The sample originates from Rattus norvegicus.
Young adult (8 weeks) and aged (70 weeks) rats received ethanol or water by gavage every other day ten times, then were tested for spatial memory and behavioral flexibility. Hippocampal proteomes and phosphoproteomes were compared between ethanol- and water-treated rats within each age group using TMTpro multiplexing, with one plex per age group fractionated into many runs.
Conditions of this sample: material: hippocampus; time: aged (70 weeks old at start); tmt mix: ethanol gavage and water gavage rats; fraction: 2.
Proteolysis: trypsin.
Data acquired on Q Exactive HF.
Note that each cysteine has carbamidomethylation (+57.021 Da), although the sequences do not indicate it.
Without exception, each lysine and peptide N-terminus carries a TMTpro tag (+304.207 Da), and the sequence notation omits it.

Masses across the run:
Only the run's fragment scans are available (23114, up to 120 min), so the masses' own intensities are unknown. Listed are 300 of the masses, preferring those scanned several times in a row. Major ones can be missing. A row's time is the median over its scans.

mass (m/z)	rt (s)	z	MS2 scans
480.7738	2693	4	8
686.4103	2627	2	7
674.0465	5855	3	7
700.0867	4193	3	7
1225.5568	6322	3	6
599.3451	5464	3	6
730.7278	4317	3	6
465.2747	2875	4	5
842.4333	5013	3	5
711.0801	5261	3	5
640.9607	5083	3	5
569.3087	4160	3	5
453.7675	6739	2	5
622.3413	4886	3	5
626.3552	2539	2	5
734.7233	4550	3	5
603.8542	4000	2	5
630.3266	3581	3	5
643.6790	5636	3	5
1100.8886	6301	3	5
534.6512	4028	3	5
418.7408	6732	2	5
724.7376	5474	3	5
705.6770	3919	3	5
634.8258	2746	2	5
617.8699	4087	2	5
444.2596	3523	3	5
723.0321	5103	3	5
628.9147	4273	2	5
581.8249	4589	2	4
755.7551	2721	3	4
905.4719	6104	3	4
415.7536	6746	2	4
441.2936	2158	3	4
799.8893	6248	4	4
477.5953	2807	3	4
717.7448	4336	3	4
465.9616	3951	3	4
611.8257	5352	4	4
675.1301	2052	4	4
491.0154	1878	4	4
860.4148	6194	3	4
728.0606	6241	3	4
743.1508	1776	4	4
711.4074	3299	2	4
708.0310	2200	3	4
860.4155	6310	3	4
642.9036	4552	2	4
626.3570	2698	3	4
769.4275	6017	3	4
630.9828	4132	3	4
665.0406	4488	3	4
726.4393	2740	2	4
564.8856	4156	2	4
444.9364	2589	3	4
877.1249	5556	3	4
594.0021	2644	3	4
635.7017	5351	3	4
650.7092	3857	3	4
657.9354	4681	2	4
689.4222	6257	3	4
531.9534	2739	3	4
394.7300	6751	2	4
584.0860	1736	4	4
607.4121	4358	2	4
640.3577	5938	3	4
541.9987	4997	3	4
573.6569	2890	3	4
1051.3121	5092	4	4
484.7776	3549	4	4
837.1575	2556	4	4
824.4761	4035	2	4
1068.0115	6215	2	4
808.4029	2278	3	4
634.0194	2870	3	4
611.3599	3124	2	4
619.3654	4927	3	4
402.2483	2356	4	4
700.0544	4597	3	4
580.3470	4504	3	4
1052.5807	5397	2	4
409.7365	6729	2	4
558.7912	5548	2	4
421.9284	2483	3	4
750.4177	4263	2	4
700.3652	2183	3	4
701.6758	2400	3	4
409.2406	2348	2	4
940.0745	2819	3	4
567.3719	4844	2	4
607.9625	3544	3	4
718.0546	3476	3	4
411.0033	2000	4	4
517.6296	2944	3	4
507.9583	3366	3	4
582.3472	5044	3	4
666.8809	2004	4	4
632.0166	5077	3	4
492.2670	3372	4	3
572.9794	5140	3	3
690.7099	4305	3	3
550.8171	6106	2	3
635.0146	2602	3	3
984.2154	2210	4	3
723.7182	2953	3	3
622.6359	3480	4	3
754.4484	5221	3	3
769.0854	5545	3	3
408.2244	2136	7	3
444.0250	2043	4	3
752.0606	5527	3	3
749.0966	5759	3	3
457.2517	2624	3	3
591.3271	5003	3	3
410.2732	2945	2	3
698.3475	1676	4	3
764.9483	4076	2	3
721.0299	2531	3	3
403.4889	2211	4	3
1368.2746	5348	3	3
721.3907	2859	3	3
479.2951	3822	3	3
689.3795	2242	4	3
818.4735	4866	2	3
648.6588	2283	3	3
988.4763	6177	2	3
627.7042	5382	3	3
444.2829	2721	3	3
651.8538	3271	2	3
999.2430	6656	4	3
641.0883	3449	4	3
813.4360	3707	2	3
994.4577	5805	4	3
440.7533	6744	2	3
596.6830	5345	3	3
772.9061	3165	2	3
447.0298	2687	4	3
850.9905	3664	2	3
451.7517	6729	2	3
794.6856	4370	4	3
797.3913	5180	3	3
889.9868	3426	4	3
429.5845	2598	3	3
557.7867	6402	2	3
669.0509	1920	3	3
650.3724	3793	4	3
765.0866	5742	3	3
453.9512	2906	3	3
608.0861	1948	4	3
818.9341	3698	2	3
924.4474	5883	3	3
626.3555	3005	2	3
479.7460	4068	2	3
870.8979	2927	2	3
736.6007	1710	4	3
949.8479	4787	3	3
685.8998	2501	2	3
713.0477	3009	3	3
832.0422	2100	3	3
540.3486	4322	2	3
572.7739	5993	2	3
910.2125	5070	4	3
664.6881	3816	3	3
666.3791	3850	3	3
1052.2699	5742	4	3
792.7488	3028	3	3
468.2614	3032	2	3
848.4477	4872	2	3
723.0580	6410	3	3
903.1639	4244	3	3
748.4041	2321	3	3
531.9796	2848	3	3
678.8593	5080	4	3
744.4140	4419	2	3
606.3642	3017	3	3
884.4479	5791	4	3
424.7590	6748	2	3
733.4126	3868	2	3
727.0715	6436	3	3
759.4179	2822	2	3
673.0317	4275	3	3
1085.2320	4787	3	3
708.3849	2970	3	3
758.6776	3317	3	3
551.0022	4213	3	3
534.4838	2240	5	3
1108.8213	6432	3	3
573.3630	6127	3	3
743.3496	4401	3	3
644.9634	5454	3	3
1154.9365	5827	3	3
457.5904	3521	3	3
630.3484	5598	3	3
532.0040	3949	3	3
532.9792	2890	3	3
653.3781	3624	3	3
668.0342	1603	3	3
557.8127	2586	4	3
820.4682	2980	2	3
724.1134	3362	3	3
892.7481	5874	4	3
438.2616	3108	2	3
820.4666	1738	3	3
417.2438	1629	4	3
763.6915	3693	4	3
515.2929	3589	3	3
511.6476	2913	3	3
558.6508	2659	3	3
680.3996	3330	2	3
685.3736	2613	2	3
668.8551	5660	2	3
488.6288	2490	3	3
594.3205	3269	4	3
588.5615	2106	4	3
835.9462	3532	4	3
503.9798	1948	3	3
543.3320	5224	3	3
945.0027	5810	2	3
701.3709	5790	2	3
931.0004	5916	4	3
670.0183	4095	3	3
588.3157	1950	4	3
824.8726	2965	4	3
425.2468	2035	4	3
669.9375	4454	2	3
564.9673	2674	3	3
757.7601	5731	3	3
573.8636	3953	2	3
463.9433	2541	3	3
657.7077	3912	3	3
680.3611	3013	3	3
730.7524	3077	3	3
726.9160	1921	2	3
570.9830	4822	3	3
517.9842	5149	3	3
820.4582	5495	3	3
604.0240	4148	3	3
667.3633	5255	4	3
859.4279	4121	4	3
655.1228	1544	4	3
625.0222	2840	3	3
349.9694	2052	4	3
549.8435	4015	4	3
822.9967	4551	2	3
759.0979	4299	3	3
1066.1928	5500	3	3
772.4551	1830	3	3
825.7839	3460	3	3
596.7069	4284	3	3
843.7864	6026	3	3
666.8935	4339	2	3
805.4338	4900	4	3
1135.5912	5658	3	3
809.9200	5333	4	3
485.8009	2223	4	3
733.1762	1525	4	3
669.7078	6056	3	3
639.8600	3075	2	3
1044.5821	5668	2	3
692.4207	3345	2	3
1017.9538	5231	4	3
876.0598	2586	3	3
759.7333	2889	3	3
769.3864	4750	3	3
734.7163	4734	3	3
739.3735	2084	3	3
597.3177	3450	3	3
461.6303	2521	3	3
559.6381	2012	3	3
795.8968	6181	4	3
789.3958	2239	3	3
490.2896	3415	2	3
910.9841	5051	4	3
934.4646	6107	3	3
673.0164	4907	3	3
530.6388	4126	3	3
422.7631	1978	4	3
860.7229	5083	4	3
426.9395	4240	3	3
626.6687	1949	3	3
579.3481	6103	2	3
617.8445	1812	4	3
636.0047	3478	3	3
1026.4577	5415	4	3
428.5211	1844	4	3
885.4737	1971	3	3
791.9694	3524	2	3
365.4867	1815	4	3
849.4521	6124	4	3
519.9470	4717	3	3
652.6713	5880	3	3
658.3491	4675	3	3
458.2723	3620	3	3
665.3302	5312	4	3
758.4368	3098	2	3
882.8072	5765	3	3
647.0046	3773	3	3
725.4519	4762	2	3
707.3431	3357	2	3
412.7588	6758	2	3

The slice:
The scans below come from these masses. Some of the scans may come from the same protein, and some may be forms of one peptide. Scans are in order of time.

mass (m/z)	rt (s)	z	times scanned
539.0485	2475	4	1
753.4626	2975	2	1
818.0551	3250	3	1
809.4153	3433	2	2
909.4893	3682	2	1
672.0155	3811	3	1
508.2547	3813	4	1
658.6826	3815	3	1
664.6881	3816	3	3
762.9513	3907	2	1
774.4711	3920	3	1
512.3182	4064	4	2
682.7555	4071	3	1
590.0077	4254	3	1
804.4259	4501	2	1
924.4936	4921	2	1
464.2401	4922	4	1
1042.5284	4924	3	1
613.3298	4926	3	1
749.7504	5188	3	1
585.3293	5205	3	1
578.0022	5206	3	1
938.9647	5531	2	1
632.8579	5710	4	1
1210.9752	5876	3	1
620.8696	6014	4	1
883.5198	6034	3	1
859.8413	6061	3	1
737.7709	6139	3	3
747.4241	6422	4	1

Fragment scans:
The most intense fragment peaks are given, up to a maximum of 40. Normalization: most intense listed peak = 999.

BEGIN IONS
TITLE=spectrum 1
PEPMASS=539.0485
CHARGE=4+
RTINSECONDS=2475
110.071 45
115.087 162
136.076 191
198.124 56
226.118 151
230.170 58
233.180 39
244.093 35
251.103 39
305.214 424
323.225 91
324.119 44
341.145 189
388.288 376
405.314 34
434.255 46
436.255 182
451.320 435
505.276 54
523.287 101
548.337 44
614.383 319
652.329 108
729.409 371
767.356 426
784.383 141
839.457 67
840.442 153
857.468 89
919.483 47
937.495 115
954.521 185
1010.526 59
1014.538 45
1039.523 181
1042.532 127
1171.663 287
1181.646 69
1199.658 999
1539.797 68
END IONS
Fragment matches:
* 136.076 = immonium Y
* 198.124 = int PQ-CO
* 226.118 = int PQ
* 244.093 = int QD
* 305.214 = tag ion
* 341.145 = int PQD
* 436.255 = b1+
* 451.320 = y1+
* 505.276 = b2-H2O+
* 523.287 = b2+
* 548.337 = int DK
* 614.383 = y2+
* 652.329 = b3+
* 729.409 = y3+
* 767.356 = b4+
* 839.457 = y4-H2O+
* 840.442 = y4-NH3+
* 857.468 = y4+
* 937.495 = y5-NH3+
* 954.521 = y5+
* 1171.663 = a5+
* 1181.646 = b5-H2O+
* 1199.658 = b5+
* 1539.797 = b8+
Call: MSEDKPQDYK
How sure: 99%
Alternative assignments: nothing close
From: Catenin beta-1 (Ctnnb1, Q9WU82)

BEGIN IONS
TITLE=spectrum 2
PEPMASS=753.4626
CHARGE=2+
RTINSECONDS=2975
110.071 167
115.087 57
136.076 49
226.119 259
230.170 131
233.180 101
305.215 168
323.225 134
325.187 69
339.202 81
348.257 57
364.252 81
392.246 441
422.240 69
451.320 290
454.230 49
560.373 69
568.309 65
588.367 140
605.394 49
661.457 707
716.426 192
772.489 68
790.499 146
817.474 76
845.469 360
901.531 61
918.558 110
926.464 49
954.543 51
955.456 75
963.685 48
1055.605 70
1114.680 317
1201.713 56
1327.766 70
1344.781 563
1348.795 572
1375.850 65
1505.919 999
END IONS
Fragment matches:
* 305.215 = tag ion
* 325.187 = int PVQ
* 364.252 = a1+
* 392.246 = b1+
* 451.320 = y1+
* 454.230 = int PVQE
* 560.373 = a3+
* 588.367 = b3+
* 661.457 = y3+
* 716.426 = b4+
* 772.489 = y4-H2O+
* 790.499 = y4+
* 817.474 = a5+
* 845.469 = b5+
* 901.531 = y5-NH3+
* 918.558 = y5+
* 1055.605 = b7+
* 1114.680 = y7+
* 1505.919 = parent+
Call: SPVQEPLK
How sure: 99%
Alternative assignments: nothing close
From: C-Jun-amino-terminal kinase-interacting protein 2 (Mapk8ip2, G3V9M2)

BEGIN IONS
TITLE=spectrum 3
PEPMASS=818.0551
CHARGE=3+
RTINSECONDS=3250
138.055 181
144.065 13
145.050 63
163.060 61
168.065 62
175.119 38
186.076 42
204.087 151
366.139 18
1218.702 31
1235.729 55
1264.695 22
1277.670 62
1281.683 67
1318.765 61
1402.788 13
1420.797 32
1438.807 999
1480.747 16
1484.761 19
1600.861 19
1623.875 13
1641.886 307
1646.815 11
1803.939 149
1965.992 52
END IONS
Fragment matches: no ion series assigned
Call: no reliable match

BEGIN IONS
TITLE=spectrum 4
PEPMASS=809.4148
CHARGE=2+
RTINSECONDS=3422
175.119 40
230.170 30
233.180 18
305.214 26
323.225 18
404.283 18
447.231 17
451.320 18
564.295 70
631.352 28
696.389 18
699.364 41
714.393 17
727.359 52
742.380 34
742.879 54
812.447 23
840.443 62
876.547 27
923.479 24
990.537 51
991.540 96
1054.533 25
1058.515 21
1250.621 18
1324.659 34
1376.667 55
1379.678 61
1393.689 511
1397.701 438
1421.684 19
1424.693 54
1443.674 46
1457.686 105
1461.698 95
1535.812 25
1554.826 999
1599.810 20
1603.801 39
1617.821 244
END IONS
Fragment matches:
* 175.119 = y1+
* 305.214 = tag ion
* 447.231 = y4+
* 564.295 = b3+
* 631.352 = y6+
* 699.364 = a4+
* 714.393 = y7-CH4SO+
* 727.359 = b4+
* 812.447 = a5+
* 840.443 = b5+
* 923.479 = b6-CH4SO+
* 990.537 = y9-CH4SO+
* 1054.533 = y9+
* 1058.515 = b7+
* 1617.821 = parent+
Call: GSDYLM(ox)ALGSQR
How sure: 90%
Alternative assignments: nothing close
From: Pyridoxal kinase (Pdxk, O35331)

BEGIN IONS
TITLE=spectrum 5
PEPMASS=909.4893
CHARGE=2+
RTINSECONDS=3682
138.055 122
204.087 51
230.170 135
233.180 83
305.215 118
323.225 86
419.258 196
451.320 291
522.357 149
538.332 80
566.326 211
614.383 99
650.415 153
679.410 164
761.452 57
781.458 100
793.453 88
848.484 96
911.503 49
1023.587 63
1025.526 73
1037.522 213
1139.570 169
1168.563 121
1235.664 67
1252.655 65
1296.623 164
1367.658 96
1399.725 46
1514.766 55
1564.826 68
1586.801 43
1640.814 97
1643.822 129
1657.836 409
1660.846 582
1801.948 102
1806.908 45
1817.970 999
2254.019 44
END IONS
Fragment matches:
* 305.215 = tag ion
* 419.258 = b1+
* 451.320 = y1+
* 522.357 = y2+
* 538.332 = a2+
* 566.326 = b2+
* 650.415 = y3+
* 679.410 = b3+
* 781.458 = y4+
* 793.453 = b4+
* 1025.526 = y6+
* 1037.522 = b6+
* 1139.570 = y7+
* 1168.563 = b7+
* 1252.655 = y8+
* 1296.623 = b8+
* 1367.658 = b9+
* 1399.725 = y9+
* 1817.970 = parent+
Call: NFINDEMQAK
How sure: 99%
Alternative assignments: nothing close
From: Protein-L-isoaspartate O-methyltransferase domain-containing protein 1 (Pcmtd1, A0A8I5YBY9)

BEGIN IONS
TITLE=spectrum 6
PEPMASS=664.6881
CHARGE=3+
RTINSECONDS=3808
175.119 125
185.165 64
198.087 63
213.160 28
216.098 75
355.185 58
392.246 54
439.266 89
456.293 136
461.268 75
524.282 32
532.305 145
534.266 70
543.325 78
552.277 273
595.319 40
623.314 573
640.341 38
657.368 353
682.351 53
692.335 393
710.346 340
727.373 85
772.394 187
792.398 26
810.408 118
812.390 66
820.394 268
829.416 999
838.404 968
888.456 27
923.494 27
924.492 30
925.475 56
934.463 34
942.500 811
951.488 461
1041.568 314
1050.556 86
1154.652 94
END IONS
Fragment matches:
* 175.119 = y1+
* 185.165 = int LV-CO
* 198.087 = int SQ-H2O
* 213.160 = int LV
* 216.098 = int SQ
* 392.246 = b1+
* 439.266 = y4-NH3+
* 456.293 = y4+
* 524.282 = a2+
* 534.266 = b2-H2O+
* 543.325 = y5+
* 552.277 = b2+
* 595.319 = a3+
* 623.314 = b3+
* 640.341 = y6-NH3+
* 657.368 = y6+
* 682.351 = a4+
* 692.335 = b4-H2O+
* 710.346 = b4+
* 772.394 = y7+
* 792.398 = y15-NH3++
* 810.408 = a5+
* 812.390 = y8-NH3+
* 820.394 = b5-H2O+
* 829.416 = y8+
* 838.404 = b5+
* 923.494 = a6+
* 924.492 = y9-H2O+
* 925.475 = y9-NH3+
* 934.463 = b6-NH3+
* 942.500 = y9+
* 951.488 = b6+
* 1041.568 = y10+
* 1050.556 = b7+
* 1154.652 = y11+
Call: SCASQLVLGDNSPALR
How sure: 99%
Alternative assignments: nothing close
From: Aspartate aminotransferase, cytoplasmic (Got1, P13221)

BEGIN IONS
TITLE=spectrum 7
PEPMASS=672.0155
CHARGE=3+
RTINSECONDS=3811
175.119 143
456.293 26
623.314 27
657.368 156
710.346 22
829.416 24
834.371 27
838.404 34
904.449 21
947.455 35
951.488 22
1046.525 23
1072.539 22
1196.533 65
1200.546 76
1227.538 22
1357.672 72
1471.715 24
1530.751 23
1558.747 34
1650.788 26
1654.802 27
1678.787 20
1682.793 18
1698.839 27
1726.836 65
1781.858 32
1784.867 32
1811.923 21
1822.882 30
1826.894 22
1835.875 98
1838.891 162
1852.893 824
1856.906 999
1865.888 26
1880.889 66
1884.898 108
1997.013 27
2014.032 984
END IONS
Fragment matches: no ion series assigned
Call: no reliable match

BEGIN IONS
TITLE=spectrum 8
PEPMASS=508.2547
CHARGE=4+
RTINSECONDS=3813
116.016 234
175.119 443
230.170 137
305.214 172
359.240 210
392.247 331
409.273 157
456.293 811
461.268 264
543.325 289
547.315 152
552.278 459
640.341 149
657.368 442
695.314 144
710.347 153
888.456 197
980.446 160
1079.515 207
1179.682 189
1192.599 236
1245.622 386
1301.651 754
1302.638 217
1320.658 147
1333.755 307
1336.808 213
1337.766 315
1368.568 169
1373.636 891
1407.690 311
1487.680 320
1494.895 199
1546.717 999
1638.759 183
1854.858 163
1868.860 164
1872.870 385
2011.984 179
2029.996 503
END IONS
Relative to scan 6, this peptide measures about 37.95 Da heavier. Recurring here: that scan's b1+, b2+, b4+, y1+, y4+, y5+ and y6+. Shifted by that mass: scan 6's y9+ to 980.446, y10+ to 1079.515, y11+ to 1192.599.
Fragment matches:
* 175.119 = y1+
* 305.214 = tag ion
* 359.240 = y3+
* 392.247 = b1+
* 456.293 = y4+
* 543.325 = y5+
* 552.278 = b2+
* 640.341 = y6-NH3+
* 657.368 = y6+
* 710.347 = b4+
* 980.446 = y9+
* 1079.515 = y10+
* 1192.599 = y11+
* 1302.638 = y12-H2O+
* 1320.658 = y12+
* 1373.636 = b10+
* 1407.690 = y13+
* 1487.680 = b11+
* 1638.759 = y15+
* 2029.996 = parent+
Call: SCASQLVLGDNSPALR with a calcium ion in place of two protons (+37.947 Da) (unlocalised)
How sure: 90%
Alternative assignments: nothing close
From: Aspartate aminotransferase, cytoplasmic (Got1, P13221)

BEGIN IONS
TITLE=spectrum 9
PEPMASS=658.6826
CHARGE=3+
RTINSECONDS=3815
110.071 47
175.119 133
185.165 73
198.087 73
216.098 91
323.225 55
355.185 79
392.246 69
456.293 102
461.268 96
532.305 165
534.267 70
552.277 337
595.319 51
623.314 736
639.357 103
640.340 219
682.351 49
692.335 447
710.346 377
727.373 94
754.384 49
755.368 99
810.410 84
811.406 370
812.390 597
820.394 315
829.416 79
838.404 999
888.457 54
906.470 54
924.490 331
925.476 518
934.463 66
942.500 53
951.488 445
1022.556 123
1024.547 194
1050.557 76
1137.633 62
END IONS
Relative to scan 6, the neutral mass is about 18.02 Da lighter. Recurring here: scan 6's b2+, b3+, b4+, b5+, b6+, b7+, y1+ and y4+. Moved by the same mass: scan 6's y7+ to 754.384, y8+ to 811.406, y9+ to 924.490.
Fragment matches:
* 175.119 = y1+
* 198.087 = int SQ-H2O
* 216.098 = int SQ
* 392.246 = b1+
* 456.293 = y4+
* 534.267 = b2-H2O+
* 552.277 = b2+
* 595.319 = a3+
* 623.314 = b3+
* 639.357 = y6-H2O+
* 640.340 = y6-NH3+
* 682.351 = a4+
* 692.335 = b4-H2O+
* 710.346 = b4+
* 754.384 = y7+
* 810.410 = a5+
* 811.406 = y8+
* 820.394 = b5-H2O+
* 838.404 = b5+
* 924.490 = y9+
* 934.463 = b6-NH3+
* 951.488 = b6+
* 1022.556 = a7+
* 1050.557 = b7+
Call: SCASQLVLGD(-h2o)NSPALR
How sure: 60%
Alternative assignments: SCASQLVLGDNS(-h2o)PALR (confidence 25%)
From: Aspartate aminotransferase, cytoplasmic (Got1, P13221)

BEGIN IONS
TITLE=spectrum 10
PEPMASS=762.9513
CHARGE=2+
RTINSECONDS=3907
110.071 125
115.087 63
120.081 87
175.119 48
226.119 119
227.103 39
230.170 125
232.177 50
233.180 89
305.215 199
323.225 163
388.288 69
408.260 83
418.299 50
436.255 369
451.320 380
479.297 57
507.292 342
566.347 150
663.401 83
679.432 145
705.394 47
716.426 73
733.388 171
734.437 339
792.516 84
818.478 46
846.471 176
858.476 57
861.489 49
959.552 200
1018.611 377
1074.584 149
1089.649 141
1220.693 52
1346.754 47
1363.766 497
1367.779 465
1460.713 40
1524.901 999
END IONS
Fragment matches:
* 227.103 = int PE
* 305.215 = tag ion
* 408.260 = a1+
* 436.255 = b1+
* 451.320 = y1+
* 479.297 = a2+
* 507.292 = b2+
* 566.347 = y2+
* 679.432 = y3+
* 705.394 = a4+
* 733.388 = b4+
* 792.516 = y4+
* 818.478 = a5+
* 846.471 = b5+
* 959.552 = b6+
* 1018.611 = y6+
* 1074.584 = b7+
* 1089.649 = y7+
* 1524.901 = parent+
Call: MAPEIIDK
How sure: 90%
Alternative assignments: MAPELLDK (confidence 10%)
From: mitogen-activated protein kinase kinase kinase (Map3k5, A0A8I6AEL0)

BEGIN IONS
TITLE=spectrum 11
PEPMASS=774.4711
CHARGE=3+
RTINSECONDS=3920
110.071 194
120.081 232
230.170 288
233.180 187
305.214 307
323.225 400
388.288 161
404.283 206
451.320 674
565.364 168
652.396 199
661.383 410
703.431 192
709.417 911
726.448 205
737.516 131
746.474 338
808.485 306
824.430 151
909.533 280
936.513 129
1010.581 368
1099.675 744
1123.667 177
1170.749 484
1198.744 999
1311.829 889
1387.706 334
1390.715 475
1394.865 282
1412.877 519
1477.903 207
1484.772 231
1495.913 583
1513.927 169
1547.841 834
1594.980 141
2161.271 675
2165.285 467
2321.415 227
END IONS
Fragment matches:
* 120.081 = immonium F
* 305.214 = tag ion
* 451.320 = y1+
* 565.364 = y2+
* 652.396 = y3+
* 709.417 = y4+
* 737.516 = b1+
* 808.485 = y5+
* 909.533 = y6+
* 1010.581 = y7+
* 1099.675 = b4+
* 1123.667 = y8+
* 1170.749 = a5+
* 1198.744 = b5+
* 1311.829 = b6+
* 1394.865 = b7-H2O+
* 1412.877 = b7+
* 1495.913 = b8-H2O+
* 1513.927 = b8+
* 1594.980 = b9-H2O+
* 2321.415 = parent+
Call: KFTNVLTTVGSNK
How sure: 99%
Alternative assignments: nothing close
From: Family with sequence similarity 114, member A1 (Fam114a1, A0A8I5ZXD6)

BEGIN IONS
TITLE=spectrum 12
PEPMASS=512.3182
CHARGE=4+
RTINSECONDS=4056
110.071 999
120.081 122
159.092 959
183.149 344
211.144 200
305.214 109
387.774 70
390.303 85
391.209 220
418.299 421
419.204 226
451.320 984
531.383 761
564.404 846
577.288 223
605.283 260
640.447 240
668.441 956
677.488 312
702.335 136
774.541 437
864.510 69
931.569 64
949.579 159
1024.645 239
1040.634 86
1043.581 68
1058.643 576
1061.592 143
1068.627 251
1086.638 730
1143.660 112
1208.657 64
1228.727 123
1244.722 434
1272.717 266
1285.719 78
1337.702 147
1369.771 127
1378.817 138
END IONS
Fragment matches:
* 110.071 = immonium H
* 159.092 = immonium W
* 183.149 = int PL-CO
* 211.144 = int PL
* 305.214 = tag ion
* 387.774 = y4++
* 390.303 = a1+
* 418.299 = b1+
* 419.204 = int HPPS
* 451.320 = y1+
* 531.383 = b2+
* 564.404 = y2+
* 605.283 = int PPSHW
* 640.447 = a3+
* 668.441 = b3+
* 677.488 = y3+
* 702.335 = int PPSHWP
* 774.541 = y4+
* 931.569 = b6-H2O+
* 949.579 = b6+
* 1058.643 = a7+
* 1068.627 = b7-H2O+
* 1086.638 = b7+
* 1244.722 = a8+
* 1272.717 = b8+
* 1369.771 = b9+
* 1378.817 = y9+
Call: LLHPPSHWPLIK
How sure: 99%
Alternative assignments: nothing close
From: Catenin beta-1 (Ctnnb1, Q9WU82)

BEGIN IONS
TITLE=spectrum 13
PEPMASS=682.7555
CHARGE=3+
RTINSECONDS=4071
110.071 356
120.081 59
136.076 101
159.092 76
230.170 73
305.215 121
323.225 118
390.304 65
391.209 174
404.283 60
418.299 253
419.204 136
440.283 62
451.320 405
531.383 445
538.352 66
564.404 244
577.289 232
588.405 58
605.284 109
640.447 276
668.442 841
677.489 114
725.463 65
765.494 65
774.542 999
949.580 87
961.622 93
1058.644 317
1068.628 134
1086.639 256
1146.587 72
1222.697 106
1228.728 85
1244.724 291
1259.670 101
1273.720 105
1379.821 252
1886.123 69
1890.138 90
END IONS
The same neutral mass as scan 12, in a different charge state and at about the same time. Shared peaks include scan 12's b2+, b3+, b6+, b7+, y1+, y2+, y3+ and y4+.
Fragment matches:
* 110.071 = immonium H
* 159.092 = immonium W
* 305.215 = tag ion
* 390.304 = a1+
* 418.299 = b1+
* 419.204 = int HPPS
* 451.320 = y1+
* 531.383 = b2+
* 564.404 = y2+
* 605.284 = int PPSHW
* 640.447 = a3+
* 668.442 = b3+
* 677.489 = y3+
* 765.494 = b4+
* 774.542 = y4+
* 949.580 = b6+
* 1058.644 = a7+
* 1068.628 = b7-H2O+
* 1086.639 = b7+
Call: LLHPPSHWPLIK
How sure: 99%
Alternative assignments: nothing close
From: Catenin beta-1 (Ctnnb1, Q9WU82)

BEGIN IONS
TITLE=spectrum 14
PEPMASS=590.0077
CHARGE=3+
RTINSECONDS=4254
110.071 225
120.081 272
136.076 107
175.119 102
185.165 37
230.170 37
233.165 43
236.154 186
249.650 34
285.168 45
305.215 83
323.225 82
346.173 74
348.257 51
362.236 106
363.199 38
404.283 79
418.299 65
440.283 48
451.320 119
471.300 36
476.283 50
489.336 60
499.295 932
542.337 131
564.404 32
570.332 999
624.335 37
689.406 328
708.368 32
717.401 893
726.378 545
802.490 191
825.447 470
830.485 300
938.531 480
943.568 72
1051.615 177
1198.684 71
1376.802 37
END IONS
Fragment matches:
* 110.071 = immonium H
* 120.081 = immonium F
* 136.076 = immonium Y
* 175.119 = y1+
* 305.215 = tag ion
* 346.173 = y3-NH3+
* 362.236 = b1+
* 363.199 = y3+
* 471.300 = a2+
* 476.283 = y4+
* 499.295 = b2+
* 542.337 = a3+
* 570.332 = b3+
* 689.406 = a4+
* 708.368 = y6-H2O+
* 717.401 = b4+
* 726.378 = y6+
* 802.490 = a5+
* 825.447 = y7+
* 830.485 = b5+
* 938.531 = y8+
* 943.568 = b6+
* 1051.615 = y9+
* 1198.684 = y10+
Call: GHAFILVYSITSR
How sure: 99%
Alternative assignments: nothing close
From: DIRAS family GTPase 2 (Diras2, A0A8I5ZKR8)

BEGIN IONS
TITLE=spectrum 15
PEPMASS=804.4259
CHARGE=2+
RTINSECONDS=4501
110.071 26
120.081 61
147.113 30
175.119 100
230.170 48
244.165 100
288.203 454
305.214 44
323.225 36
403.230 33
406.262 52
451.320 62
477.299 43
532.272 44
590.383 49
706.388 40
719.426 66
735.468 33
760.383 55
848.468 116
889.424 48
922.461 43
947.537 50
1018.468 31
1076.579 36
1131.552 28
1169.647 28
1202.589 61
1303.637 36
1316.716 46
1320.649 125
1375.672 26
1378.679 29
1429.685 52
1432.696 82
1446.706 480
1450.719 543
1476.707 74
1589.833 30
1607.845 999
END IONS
Fragment matches:
* 175.119 = y1+
* 288.203 = y2+
* 305.214 = tag ion
* 403.230 = y3+
* 406.262 = b1+
* 477.299 = b2+
* 532.272 = y4+
* 590.383 = b3+
* 719.426 = b4+
* 760.383 = y6+
* 848.468 = b5+
* 889.424 = y7+
* 947.537 = b6+
* 1018.468 = y8+
* 1076.579 = b7+
* 1131.552 = y9+
* 1202.589 = y10+
* 1320.649 = b9+
* 1607.845 = parent+
Call: TALEEVEEDLR
How sure: 99%
Alternative assignments: nothing close
From: RNA helicase (Dhx57, A0A0G2JZH9)

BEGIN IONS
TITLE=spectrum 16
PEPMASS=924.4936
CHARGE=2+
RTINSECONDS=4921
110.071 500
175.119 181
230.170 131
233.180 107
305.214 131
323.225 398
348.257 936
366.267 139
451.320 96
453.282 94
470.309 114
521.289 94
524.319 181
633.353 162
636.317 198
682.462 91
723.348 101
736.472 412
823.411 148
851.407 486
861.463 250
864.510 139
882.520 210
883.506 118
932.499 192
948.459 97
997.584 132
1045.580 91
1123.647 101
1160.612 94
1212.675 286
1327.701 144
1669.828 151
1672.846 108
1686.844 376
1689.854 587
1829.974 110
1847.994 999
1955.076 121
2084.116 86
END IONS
Fragment matches:
* 175.119 = y1+
* 305.214 = tag ion
* 453.282 = y4-NH3+
* 470.309 = y4+
* 521.289 = b2+
* 636.317 = b3+
* 682.462 = y6+
* 723.348 = b4+
* 823.411 = a5+
* 851.407 = b5+
* 883.506 = y7-NH3+
* 948.459 = b6+
* 997.584 = y8+
* 1212.675 = y10+
* 1327.701 = y11+
* 1847.994 = parent+
Call: TDDSQPW(diox)VLPVVR
How sure: 90%
Alternative assignments: nothing close
From: Aspartate aminotransferase, cytoplasmic (Got1, P13221)

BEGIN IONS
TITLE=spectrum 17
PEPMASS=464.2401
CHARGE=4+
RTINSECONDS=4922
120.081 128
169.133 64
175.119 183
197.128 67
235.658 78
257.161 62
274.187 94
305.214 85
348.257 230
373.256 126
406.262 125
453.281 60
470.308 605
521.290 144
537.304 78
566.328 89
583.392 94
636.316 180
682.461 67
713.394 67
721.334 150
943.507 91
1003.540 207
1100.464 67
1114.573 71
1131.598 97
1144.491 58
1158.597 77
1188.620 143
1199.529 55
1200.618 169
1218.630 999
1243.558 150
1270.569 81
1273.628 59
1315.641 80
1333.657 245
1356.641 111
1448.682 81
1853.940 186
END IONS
Fragment matches: no ion series assigned
Call: unknown

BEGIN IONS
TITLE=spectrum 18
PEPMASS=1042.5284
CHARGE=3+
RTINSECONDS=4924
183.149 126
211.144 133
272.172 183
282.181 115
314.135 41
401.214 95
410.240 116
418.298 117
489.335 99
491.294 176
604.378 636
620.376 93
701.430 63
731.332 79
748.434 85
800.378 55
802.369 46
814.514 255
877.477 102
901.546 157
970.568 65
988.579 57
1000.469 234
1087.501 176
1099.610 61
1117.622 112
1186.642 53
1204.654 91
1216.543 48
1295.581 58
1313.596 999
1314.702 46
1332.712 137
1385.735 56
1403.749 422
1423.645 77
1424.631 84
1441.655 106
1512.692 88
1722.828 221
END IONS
Fragment matches:
* 183.149 = int IP-CO
* 211.144 = int IP
* 272.172 = y2+
* 282.181 = int APL
* 314.135 = int PES
* 401.214 = y3+
* 410.240 = int QAPL
* 491.294 = b1+
* 604.378 = b2+
* 701.430 = b3+
* 731.332 = y7+
* 802.369 = y8+
* 814.514 = b4+
* 901.546 = b5+
* 970.568 = b6-H2O+
* 988.579 = b6+
* 1000.469 = y10+
* 1087.501 = y11+
* 1099.610 = b7-H2O+
* 1117.622 = b7+
* 1186.642 = b8-H2O+
* 1204.654 = b8+
* 1216.543 = y12+
* 1295.581 = y13-H2O+
* 1313.596 = y13+
* 1314.702 = b9-H2O+
* 1332.712 = b9+
* 1385.735 = b10-H2O+
* 1403.749 = b10+
* 1423.645 = y14-H2O+
* 1424.631 = y14-NH3+
* 1441.655 = y14+
* 1512.692 = y15+
* 1722.828 = y17+
Call: WIPLSSESQAPLAQPESPTASAGDEPR
How sure: 99%
Alternative assignments: nothing close
From: ubiquitinyl hydrolase 1 (Otud7b, A0A0G2K5N0)

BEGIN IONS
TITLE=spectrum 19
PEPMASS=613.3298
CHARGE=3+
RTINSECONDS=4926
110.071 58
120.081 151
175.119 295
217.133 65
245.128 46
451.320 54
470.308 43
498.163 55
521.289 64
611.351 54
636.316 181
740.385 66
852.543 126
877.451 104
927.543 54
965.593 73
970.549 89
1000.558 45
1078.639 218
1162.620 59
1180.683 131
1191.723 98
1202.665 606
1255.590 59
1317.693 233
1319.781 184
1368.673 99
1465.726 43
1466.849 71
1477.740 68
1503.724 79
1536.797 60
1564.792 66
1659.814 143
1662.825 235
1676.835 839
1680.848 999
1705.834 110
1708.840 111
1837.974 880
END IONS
Against scan 16, the neutral mass is about 10.01 Da lighter. Recurring here: that scan's b2+, y1+ and y4+. Moved by the same mass: scan 16's y11+ to 1317.693.
Fragment matches:
* 175.119 = y1+
* 470.308 = y4+
* 521.289 = b2+
* 965.593 = y8+
* 1180.683 = y10+
* 1255.590 = b8+
* 1317.693 = y11+
* 1368.673 = b9+
* 1465.726 = b10+
* 1536.797 = a11+
* 1564.792 = b11+
* 1837.974 = parent+
Call: TDDSQPWVLPVVR and a sodium ion in place of a proton (+21.982 Da), position not fixed by the fragments
How sure: 90%
Alternative assignments: nothing close
From: Aspartate aminotransferase, cytoplasmic (Got1, P13221)

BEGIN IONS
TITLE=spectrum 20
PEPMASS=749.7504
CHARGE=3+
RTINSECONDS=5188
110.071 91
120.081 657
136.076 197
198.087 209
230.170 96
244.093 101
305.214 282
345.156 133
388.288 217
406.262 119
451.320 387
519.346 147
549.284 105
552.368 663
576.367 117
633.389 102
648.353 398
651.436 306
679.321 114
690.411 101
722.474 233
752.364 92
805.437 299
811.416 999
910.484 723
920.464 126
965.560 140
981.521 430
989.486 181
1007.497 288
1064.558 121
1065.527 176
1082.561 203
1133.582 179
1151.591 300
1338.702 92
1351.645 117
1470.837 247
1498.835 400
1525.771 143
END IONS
Fragment matches:
* 136.076 = immonium Y
* 244.093 = int NE
* 305.214 = tag ion
* 451.320 = y1+
* 552.368 = y2+
* 648.353 = b3+
* 651.436 = y3+
* 722.474 = y4+
* 811.416 = b4+
* 910.484 = b5+
* 965.560 = y6+
* 981.521 = b6+
* 1064.558 = b7-H2O+
* 1082.561 = b7+
* 1151.591 = b8-H2O+
* 1525.771 = b11+
Call: N(deam)LDYVATSINEAVTK
How sure: 95%
Alternative assignments: nothing close
From: Aspartate aminotransferase, cytoplasmic (Got1, P13221)

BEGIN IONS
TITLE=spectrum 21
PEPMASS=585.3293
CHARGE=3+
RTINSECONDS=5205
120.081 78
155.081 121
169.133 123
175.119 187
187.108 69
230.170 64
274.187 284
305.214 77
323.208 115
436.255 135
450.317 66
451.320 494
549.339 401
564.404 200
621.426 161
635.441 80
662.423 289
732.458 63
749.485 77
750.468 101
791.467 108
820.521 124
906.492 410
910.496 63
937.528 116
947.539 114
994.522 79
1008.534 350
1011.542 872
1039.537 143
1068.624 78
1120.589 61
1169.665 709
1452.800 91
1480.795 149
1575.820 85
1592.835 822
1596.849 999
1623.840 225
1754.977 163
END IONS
Fragment matches:
* 274.187 = y2-NH3++
* 305.214 = tag ion
* 436.255 = b1+
* 451.320 = y1+
* 564.404 = y2+
* 621.426 = y3+
Call: MPGEWDLGLK
How sure: 20%
Alternative assignments: SLQGLAGEIVGEVR and a sodium ion in place of a proton (+21.982 Da), position not fixed by the fragments (confidence 5%)

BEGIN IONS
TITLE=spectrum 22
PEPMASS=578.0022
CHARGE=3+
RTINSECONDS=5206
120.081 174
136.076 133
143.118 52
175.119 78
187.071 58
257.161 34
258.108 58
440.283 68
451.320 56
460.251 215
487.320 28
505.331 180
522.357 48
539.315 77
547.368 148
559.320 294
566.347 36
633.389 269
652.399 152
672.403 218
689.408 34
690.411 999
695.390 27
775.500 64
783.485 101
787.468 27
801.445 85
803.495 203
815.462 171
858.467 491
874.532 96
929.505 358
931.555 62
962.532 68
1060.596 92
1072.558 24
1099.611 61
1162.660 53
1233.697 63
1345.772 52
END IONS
Fragment matches:
* 175.119 = y1+
* 187.071 = int GE
* 257.161 = y2-NH3+
* 258.108 = int AGE
* 460.251 = y4+
* 487.320 = b2-H2O+
* 505.331 = b2+
* 559.320 = y5+
* 633.389 = b3+
* 672.403 = y6+
* 690.411 = b4+
* 775.500 = a5+
* 801.445 = y7+
* 803.495 = b5+
* 858.467 = y8+
* 874.532 = b6+
* 929.505 = y9+
* 931.555 = b7+
* 1060.596 = b8+
* 1099.611 = y11+
Call: SLQGLAGEIVGEVR
How sure: 99%
Alternative assignments: nothing close
From: Regulator of microtubule dynamics protein 3 (Rmdn3, Q66H15)

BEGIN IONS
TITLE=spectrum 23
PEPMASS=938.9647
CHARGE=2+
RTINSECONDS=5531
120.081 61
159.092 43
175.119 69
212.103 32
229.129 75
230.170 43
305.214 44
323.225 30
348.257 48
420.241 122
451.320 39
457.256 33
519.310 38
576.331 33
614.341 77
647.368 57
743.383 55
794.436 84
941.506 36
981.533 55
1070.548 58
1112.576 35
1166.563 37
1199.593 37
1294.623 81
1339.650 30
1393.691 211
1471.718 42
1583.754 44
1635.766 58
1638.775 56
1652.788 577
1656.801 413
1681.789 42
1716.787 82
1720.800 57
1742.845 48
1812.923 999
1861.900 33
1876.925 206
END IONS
Fragment matches:
* 120.081 = immonium F
* 159.092 = immonium W
* 175.119 = y1+
* 305.214 = tag ion
* 420.241 = b1+
* 457.256 = y3-NH3+
* 519.310 = b2+
* 576.331 = b3+
* 614.341 = y5-CH4SO+
* 647.368 = b4+
* 743.383 = y6-CH4SO+
* 794.436 = b5+
* 941.506 = b6+
* 1070.548 = b7+
* 1166.563 = y9-CH4SO+
* 1199.593 = b8+
* 1294.623 = y11-CH4SO+
* 1339.650 = b10-CH4SO+
* 1393.691 = y12-CH4SO+
* 1876.925 = parent+
Call: DVGAFFEEGM(ox)WLR
How sure: 99%
Alternative assignments: nothing close
From: Contactin associated protein 2 (Cntnap2, A0A8I6GH02)

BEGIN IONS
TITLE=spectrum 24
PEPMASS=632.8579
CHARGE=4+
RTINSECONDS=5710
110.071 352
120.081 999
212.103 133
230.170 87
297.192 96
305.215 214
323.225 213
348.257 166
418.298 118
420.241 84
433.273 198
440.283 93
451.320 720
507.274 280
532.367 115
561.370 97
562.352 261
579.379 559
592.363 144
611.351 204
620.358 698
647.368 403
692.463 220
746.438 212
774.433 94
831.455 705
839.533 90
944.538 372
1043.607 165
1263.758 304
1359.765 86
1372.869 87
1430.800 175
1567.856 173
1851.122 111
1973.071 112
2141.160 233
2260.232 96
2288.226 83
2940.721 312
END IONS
Fragment matches:
* 120.081 = immonium F
* 212.103 = int PGG
* 305.215 = tag ion
* 420.241 = b1+
* 451.320 = y1+
* 507.274 = b2+
* 561.370 = y2-H2O+
* 562.352 = y2-NH3+
* 579.379 = y2+
* 592.363 = a3+
* 620.358 = b3+
* 692.463 = y3+
* 746.438 = a5+
* 774.433 = b5+
* 831.455 = b6+
* 839.533 = y4+
* 944.538 = b7+
* 1043.607 = b8+
* 1567.856 = y11-NH3+
Call: DSLPGGIVTDETLSFIQK
How sure: 99%
Alternative assignments: nothing close
From: Interleukin-1 receptor accessory protein (Il1rap, F1M9B9)

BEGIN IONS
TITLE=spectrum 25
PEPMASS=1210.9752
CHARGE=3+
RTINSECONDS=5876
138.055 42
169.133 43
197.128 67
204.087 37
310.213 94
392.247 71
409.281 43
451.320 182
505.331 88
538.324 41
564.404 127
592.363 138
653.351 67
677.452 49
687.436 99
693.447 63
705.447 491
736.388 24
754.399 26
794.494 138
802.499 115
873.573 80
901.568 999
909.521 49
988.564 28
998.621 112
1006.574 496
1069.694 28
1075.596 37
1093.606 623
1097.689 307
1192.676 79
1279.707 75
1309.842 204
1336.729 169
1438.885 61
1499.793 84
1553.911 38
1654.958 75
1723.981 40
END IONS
Fragment matches:
* 169.133 = int PV-CO
* 197.128 = int PV
* 310.213 = int LPV
* 392.247 = b1+
* 409.281 = int VPVL
* 451.320 = y1+
* 505.331 = b2+
* 538.324 = int PVLVE
* 564.404 = y2+
* 592.363 = b3+
* 653.351 = int PVLVED
* 677.452 = a4+
* 687.436 = b4-H2O+
* 693.447 = y3+
* 705.447 = b4+
* 794.494 = y4+
* 802.499 = b5+
* 873.573 = a6+
* 901.568 = b6+
* 909.521 = y5+
* 988.564 = y6-H2O+
* 998.621 = b7+
* 1006.574 = y6+
* 1069.694 = a8+
* 1075.596 = y7-H2O+
* 1093.606 = y7+
* 1097.689 = b8+
* 1192.676 = y8+
* 1279.707 = y9+
* 1309.842 = b10+
* 1336.729 = y10+
* 1438.885 = b11+
* 1499.793 = y11+
* 1553.911 = b12+
* 1654.958 = b13+
* 1723.981 = b14-H2O+
Call: SISLPVPVLVEDTSSSSEYGSVSPDTELK
How sure: 99%
Alternative assignments: nothing close
From: mitogen-activated protein kinase kinase kinase (Map3k5, A0A8I6AEL0)

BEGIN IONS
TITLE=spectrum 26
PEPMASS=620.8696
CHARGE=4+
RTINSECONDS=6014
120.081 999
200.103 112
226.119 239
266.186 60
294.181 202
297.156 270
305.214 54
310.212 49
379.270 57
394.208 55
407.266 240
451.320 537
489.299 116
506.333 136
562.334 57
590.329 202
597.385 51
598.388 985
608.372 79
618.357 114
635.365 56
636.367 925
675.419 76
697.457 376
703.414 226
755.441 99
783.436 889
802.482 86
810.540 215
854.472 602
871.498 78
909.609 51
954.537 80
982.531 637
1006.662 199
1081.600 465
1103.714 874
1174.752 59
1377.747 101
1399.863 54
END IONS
Fragment matches:
* 120.081 = immonium F
* 200.103 = int AQ
* 226.119 = int PQ
* 294.181 = int PPV
* 297.156 = int PQA
* 305.214 = tag ion
* 310.212 = int PVL
* 394.208 = int PQAP
* 407.266 = int PPVL
* 451.320 = y1+
* 489.299 = b2+
* 506.333 = int PPVLV
* 590.329 = int PQAPPV
* 598.388 = y2+
* 608.372 = a3+
* 618.357 = b3-H2O+
* 636.367 = b3+
* 697.457 = y3+
* 755.441 = a4+
* 783.436 = b4+
* 810.540 = y4+
* 854.472 = b5+
* 909.609 = y5+
* 954.537 = a6+
* 982.531 = b6+
* 1006.662 = y6+
* 1081.600 = b7+
* 1103.714 = y7+
* 1174.752 = y8+
* 1377.747 = b10+
* 1399.863 = y10+
Call: PSFFAQVPQAPPVLVFK
How sure: 99%
Alternative assignments: nothing close
From: Aspartate aminotransferase, cytoplasmic (Got1, P13221)

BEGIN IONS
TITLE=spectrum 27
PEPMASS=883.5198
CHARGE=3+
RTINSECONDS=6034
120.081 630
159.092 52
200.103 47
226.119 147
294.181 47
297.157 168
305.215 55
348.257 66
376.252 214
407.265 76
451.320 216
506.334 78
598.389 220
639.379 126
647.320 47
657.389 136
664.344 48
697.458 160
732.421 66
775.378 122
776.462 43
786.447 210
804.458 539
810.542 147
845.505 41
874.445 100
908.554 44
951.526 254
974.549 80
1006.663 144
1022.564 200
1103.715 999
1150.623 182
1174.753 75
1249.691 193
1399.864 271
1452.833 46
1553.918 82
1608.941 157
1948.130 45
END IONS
Relative to scan 26, this peptide measures about 168.09 Da heavier. Shared peaks include that scan's y1+, y2+, y3+, y4+, y6+, y7+, y8+ and y10+. Shifted by that mass: scan 26's b2+ to 657.389 (b4+ here), b3+ to 804.458 (b5+ here), b4+ to 951.526 (b6+ here), b5+ to 1022.564 (b7+ here), b6+ to 1150.623 (b8+ here).
Fragment matches:
* 120.081 = immonium F
* 200.103 = int AQ
* 226.119 = int PQ
* 294.181 = int PPV
* 297.157 = int PQA
* 305.215 = tag ion
* 348.257 = a1+
* 376.252 = b1+
* 407.265 = int PPVL
* 451.320 = y1+
* 506.334 = int PPVLV
* 598.389 = y2+
* 639.379 = b4-H2O+
* 647.320 = int PPSFFA
* 657.389 = b4+
* 697.458 = y3+
* 776.462 = a5+
* 786.447 = b5-H2O+
* 804.458 = b5+
* 810.542 = y4+
* 951.526 = b6+
* 1006.663 = y6+
* 1022.564 = b7+
* 1103.715 = y7+
* 1150.623 = b8+
* 1174.753 = y8+
* 1249.691 = b9+
* 1399.864 = y10+
Call: APPSFFAQVPQAPPVLVFK
How sure: 99%
Alternative assignments: nothing close
From: Aspartate aminotransferase, cytoplasmic (Got1, P13221)

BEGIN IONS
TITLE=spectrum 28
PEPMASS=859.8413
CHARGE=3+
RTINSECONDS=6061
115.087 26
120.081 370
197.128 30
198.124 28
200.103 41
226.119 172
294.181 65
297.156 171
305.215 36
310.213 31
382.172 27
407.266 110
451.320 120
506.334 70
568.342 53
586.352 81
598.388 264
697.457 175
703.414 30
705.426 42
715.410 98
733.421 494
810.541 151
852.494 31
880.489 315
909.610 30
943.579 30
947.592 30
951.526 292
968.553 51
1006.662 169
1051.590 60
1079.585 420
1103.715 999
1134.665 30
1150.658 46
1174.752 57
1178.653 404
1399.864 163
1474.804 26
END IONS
Against scan 27, this peptide measures about 71.04 Da lighter. The peaks in common include that scan's y1+, y2+, y3+, y4+, y6+, y7+, y8+ and y10+. Moved by the same mass: scan 27's b4+ to 586.352 (b3+ here), b5+ to 733.421 (b4+ here), b6+ to 880.489 (b5+ here), b7+ to 951.526 (b6+ here), b8+ to 1079.585 (b7+ here).
Fragment matches:
* 120.081 = immonium F
* 197.128 = int VP
* 198.124 = int PQ-CO
* 200.103 = int AQ
* 226.119 = int PQ
* 294.181 = int PPV
* 297.156 = int PQA
* 305.215 = tag ion
* 310.213 = int PVL
* 407.266 = int PPVL
* 451.320 = y1+
* 506.334 = int PPVLV
* 568.342 = b3-H2O+
* 586.352 = b3+
* 598.388 = y2+
* 697.457 = y3+
* 705.426 = a4+
* 715.410 = b4-H2O+
* 733.421 = b4+
* 810.541 = y4+
* 852.494 = a5+
* 880.489 = b5+
* 909.610 = y5+
* 951.526 = b6+
* 1006.662 = y6+
* 1051.590 = a7+
* 1079.585 = b7+
* 1103.715 = y7+
* 1150.658 = a8+
* 1174.752 = y8+
* 1178.653 = b8+
* 1399.864 = y10+
* 1474.804 = b11+
Call: PPSFFAQVPQAPPVLVFK
How sure: 99%
Alternative assignments: nothing close
From: Aspartate aminotransferase, cytoplasmic (Got1, P13221)

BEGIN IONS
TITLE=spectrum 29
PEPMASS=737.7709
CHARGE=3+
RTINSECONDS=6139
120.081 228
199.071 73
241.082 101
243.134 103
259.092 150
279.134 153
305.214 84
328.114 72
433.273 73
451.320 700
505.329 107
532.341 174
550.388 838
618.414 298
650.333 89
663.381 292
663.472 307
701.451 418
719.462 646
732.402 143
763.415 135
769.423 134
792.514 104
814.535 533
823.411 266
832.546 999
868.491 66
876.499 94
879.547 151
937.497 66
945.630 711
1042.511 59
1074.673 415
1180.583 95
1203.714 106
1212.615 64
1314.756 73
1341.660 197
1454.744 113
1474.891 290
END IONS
Fragment matches:
* 241.082 = int EE-H2O
* 243.134 = int LE
* 259.092 = int EE
* 305.214 = tag ion
* 451.320 = y1+
* 505.329 = b2+
* 550.388 = y2+
* 618.414 = b3+
* 663.472 = y3+
* 701.451 = b4-H2O+
* 719.462 = b4+
* 792.514 = y4+
* 814.535 = b5-H2O+
* 832.546 = b5+
* 879.547 = y5+
* 945.630 = b6+
* 1074.673 = b7+
* 1203.714 = b8+
* 1314.756 = b9-H2O+
Call: SLITLLEEESEIVK
How sure: 99%
Alternative assignments: nothing close
From: RNA helicase (Dhx57, A0A0G2JZH9)

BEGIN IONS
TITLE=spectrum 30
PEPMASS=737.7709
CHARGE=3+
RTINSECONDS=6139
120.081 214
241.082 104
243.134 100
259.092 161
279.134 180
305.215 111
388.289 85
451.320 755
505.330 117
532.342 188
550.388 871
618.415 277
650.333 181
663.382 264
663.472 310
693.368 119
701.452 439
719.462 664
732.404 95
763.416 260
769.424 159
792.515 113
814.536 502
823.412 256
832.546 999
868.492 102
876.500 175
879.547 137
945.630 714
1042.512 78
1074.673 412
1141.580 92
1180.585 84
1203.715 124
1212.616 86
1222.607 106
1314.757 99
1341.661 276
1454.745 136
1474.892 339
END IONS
Same precursor as scan 29 and at about the same time. Shared peaks include scan 29's b6+, b7+, b8+, y1+, y2+, y3+, y4+ and y5+.
Fragment matches:
* 241.082 = int EE-H2O
* 243.134 = int LE
* 259.092 = int EE
* 305.215 = tag ion
* 451.320 = y1+
* 505.330 = b2+
* 550.388 = y2+
* 618.415 = b3+
* 663.472 = y3+
* 701.452 = b4-H2O+
* 719.462 = b4+
* 792.515 = y4+
* 814.536 = b5-H2O+
* 832.546 = b5+
* 879.547 = y5+
* 945.630 = b6+
* 1074.673 = b7+
* 1203.715 = b8+
* 1314.757 = b9-H2O+
Call: SLITLLEEESEIVK
How sure: 99%
Alternative assignments: nothing close
From: RNA helicase (Dhx57, A0A0G2JZH9)

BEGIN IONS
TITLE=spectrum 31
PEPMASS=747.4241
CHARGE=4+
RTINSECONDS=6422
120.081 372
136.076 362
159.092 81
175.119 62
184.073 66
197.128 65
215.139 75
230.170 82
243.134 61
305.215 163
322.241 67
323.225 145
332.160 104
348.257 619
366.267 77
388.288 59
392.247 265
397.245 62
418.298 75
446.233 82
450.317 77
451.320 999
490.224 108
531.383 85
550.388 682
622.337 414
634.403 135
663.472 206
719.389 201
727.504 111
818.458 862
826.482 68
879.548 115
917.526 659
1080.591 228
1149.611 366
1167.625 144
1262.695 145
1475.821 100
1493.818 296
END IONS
Relative to scan 29, this peptide measures about 775.38 Da heavier. The peaks in common include that scan's y1+, y2+, y3+ and y5+.
Fragment matches:
* 136.076 = immonium Y
* 197.128 = int PV
* 215.139 = int IT
* 243.134 = int LE
* 305.215 = tag ion
* 451.320 = y1+
* 550.388 = y2+
* 622.337 = b3+
* 663.472 = y3+
* 719.389 = b4+
* 818.458 = b5+
* 879.548 = y5+
* 917.526 = b6+
* 1080.591 = b7+
* 1149.611 = b8-H2O+
* 1167.625 = b8+
* 1262.695 = b9-H2O+
* 1475.821 = y10-NH3+
Call: TSEPVVYSLITLLEEESEIVK
How sure: 99%
Alternative assignments: nothing close
From: RNA helicase (Dhx57, A0A0G2JZH9)

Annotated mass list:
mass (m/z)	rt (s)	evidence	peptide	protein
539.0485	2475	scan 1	MSEDKPQDYK	Ctnnb1
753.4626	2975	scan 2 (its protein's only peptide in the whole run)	SPVQEPLK	Mapk8ip2 (rests on one peptide)
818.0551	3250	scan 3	no label	-
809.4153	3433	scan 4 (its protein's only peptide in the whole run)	GSDYLM(ox)ALGSQR	Pdxk (rests on one peptide)
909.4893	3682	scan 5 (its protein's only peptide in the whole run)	NFINDEMQAK	Pcmtd1 (rests on one peptide)
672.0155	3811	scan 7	no label	-
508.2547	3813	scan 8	SCASQLVLGDNSPALR with a calcium ion in place of two protons (+37.947 Da); the site is not settled	Got1
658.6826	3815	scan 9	SCASQLVLGD(-h2o)NSPALR (site uncertain)	Got1
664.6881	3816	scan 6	SCASQLVLGDNSPALR	Got1
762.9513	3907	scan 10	MAPEIIDK	Map3k5
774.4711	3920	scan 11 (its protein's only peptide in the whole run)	KFTNVLTTVGSNK	Fam114a1 (rests on one peptide)
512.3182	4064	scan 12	LLHPPSHWPLIK	Ctnnb1
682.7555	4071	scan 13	LLHPPSHWPLIK	Ctnnb1
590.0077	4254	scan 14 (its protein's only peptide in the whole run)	GHAFILVYSITSR	Diras2 (rests on one peptide)
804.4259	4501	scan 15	TALEEVEEDLR	Dhx57
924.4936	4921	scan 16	TDDSQPW(diox)VLPVVR	Got1
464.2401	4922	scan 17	no label	-
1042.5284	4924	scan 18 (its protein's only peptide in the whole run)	WIPLSSESQAPLAQPESPTASAGDEPR	Otud7b (rests on one peptide)
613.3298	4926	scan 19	TDDSQPWVLPVVR with a sodium ion in place of a proton (+21.982 Da) (unlocalised)	Got1
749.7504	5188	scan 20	N(deam)LDYVATSINEAVTK	Got1
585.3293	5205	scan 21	MPGEWDLGLK (only a guess)	-
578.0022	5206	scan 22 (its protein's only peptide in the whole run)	SLQGLAGEIVGEVR	Rmdn3 (rests on one peptide)
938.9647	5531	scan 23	DVGAFFEEGM(ox)WLR	Cntnap2
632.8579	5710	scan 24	DSLPGGIVTDETLSFIQK	Il1rap
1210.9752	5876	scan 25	SISLPVPVLVEDTSSSSEYGSVSPDTELK	Map3k5
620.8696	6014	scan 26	PSFFAQVPQAPPVLVFK	Got1
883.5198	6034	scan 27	APPSFFAQVPQAPPVLVFK	Got1
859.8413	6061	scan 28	PPSFFAQVPQAPPVLVFK	Got1
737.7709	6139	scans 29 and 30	SLITLLEEESEIVK	Dhx57
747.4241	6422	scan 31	TSEPVVYSLITLLEEESEIVK	Dhx57

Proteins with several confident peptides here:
- Scans 1, 12 and 13: 2 peptides of Catenin beta-1 (Ctnnb1, Q9WU82). These scans cover residues 497-508 and 662-671 of its 781 residues.
- Scans 6, 8, 9, 16, 19, 20, 26, 27 and 28: 6 peptides of Aspartate aminotransferase, cytoplasmic (Got1, P13221). These scans cover residues 2-20, 43-55, 82-97 and 397-411 of its 413 residues.
- Scans 10 and 25: 2 peptides of mitogen-activated protein kinase kinase kinase (Map3k5, A0A8I6AEL0). These scans cover residues 853-860 and 971-999 of its 1381 residues.
- Scans 15, 29, 30 and 31: 3 peptides of RNA helicase (Dhx57, A0A0G2JZH9). These scans cover residues 501-521 and 867-877 of its 1486 residues.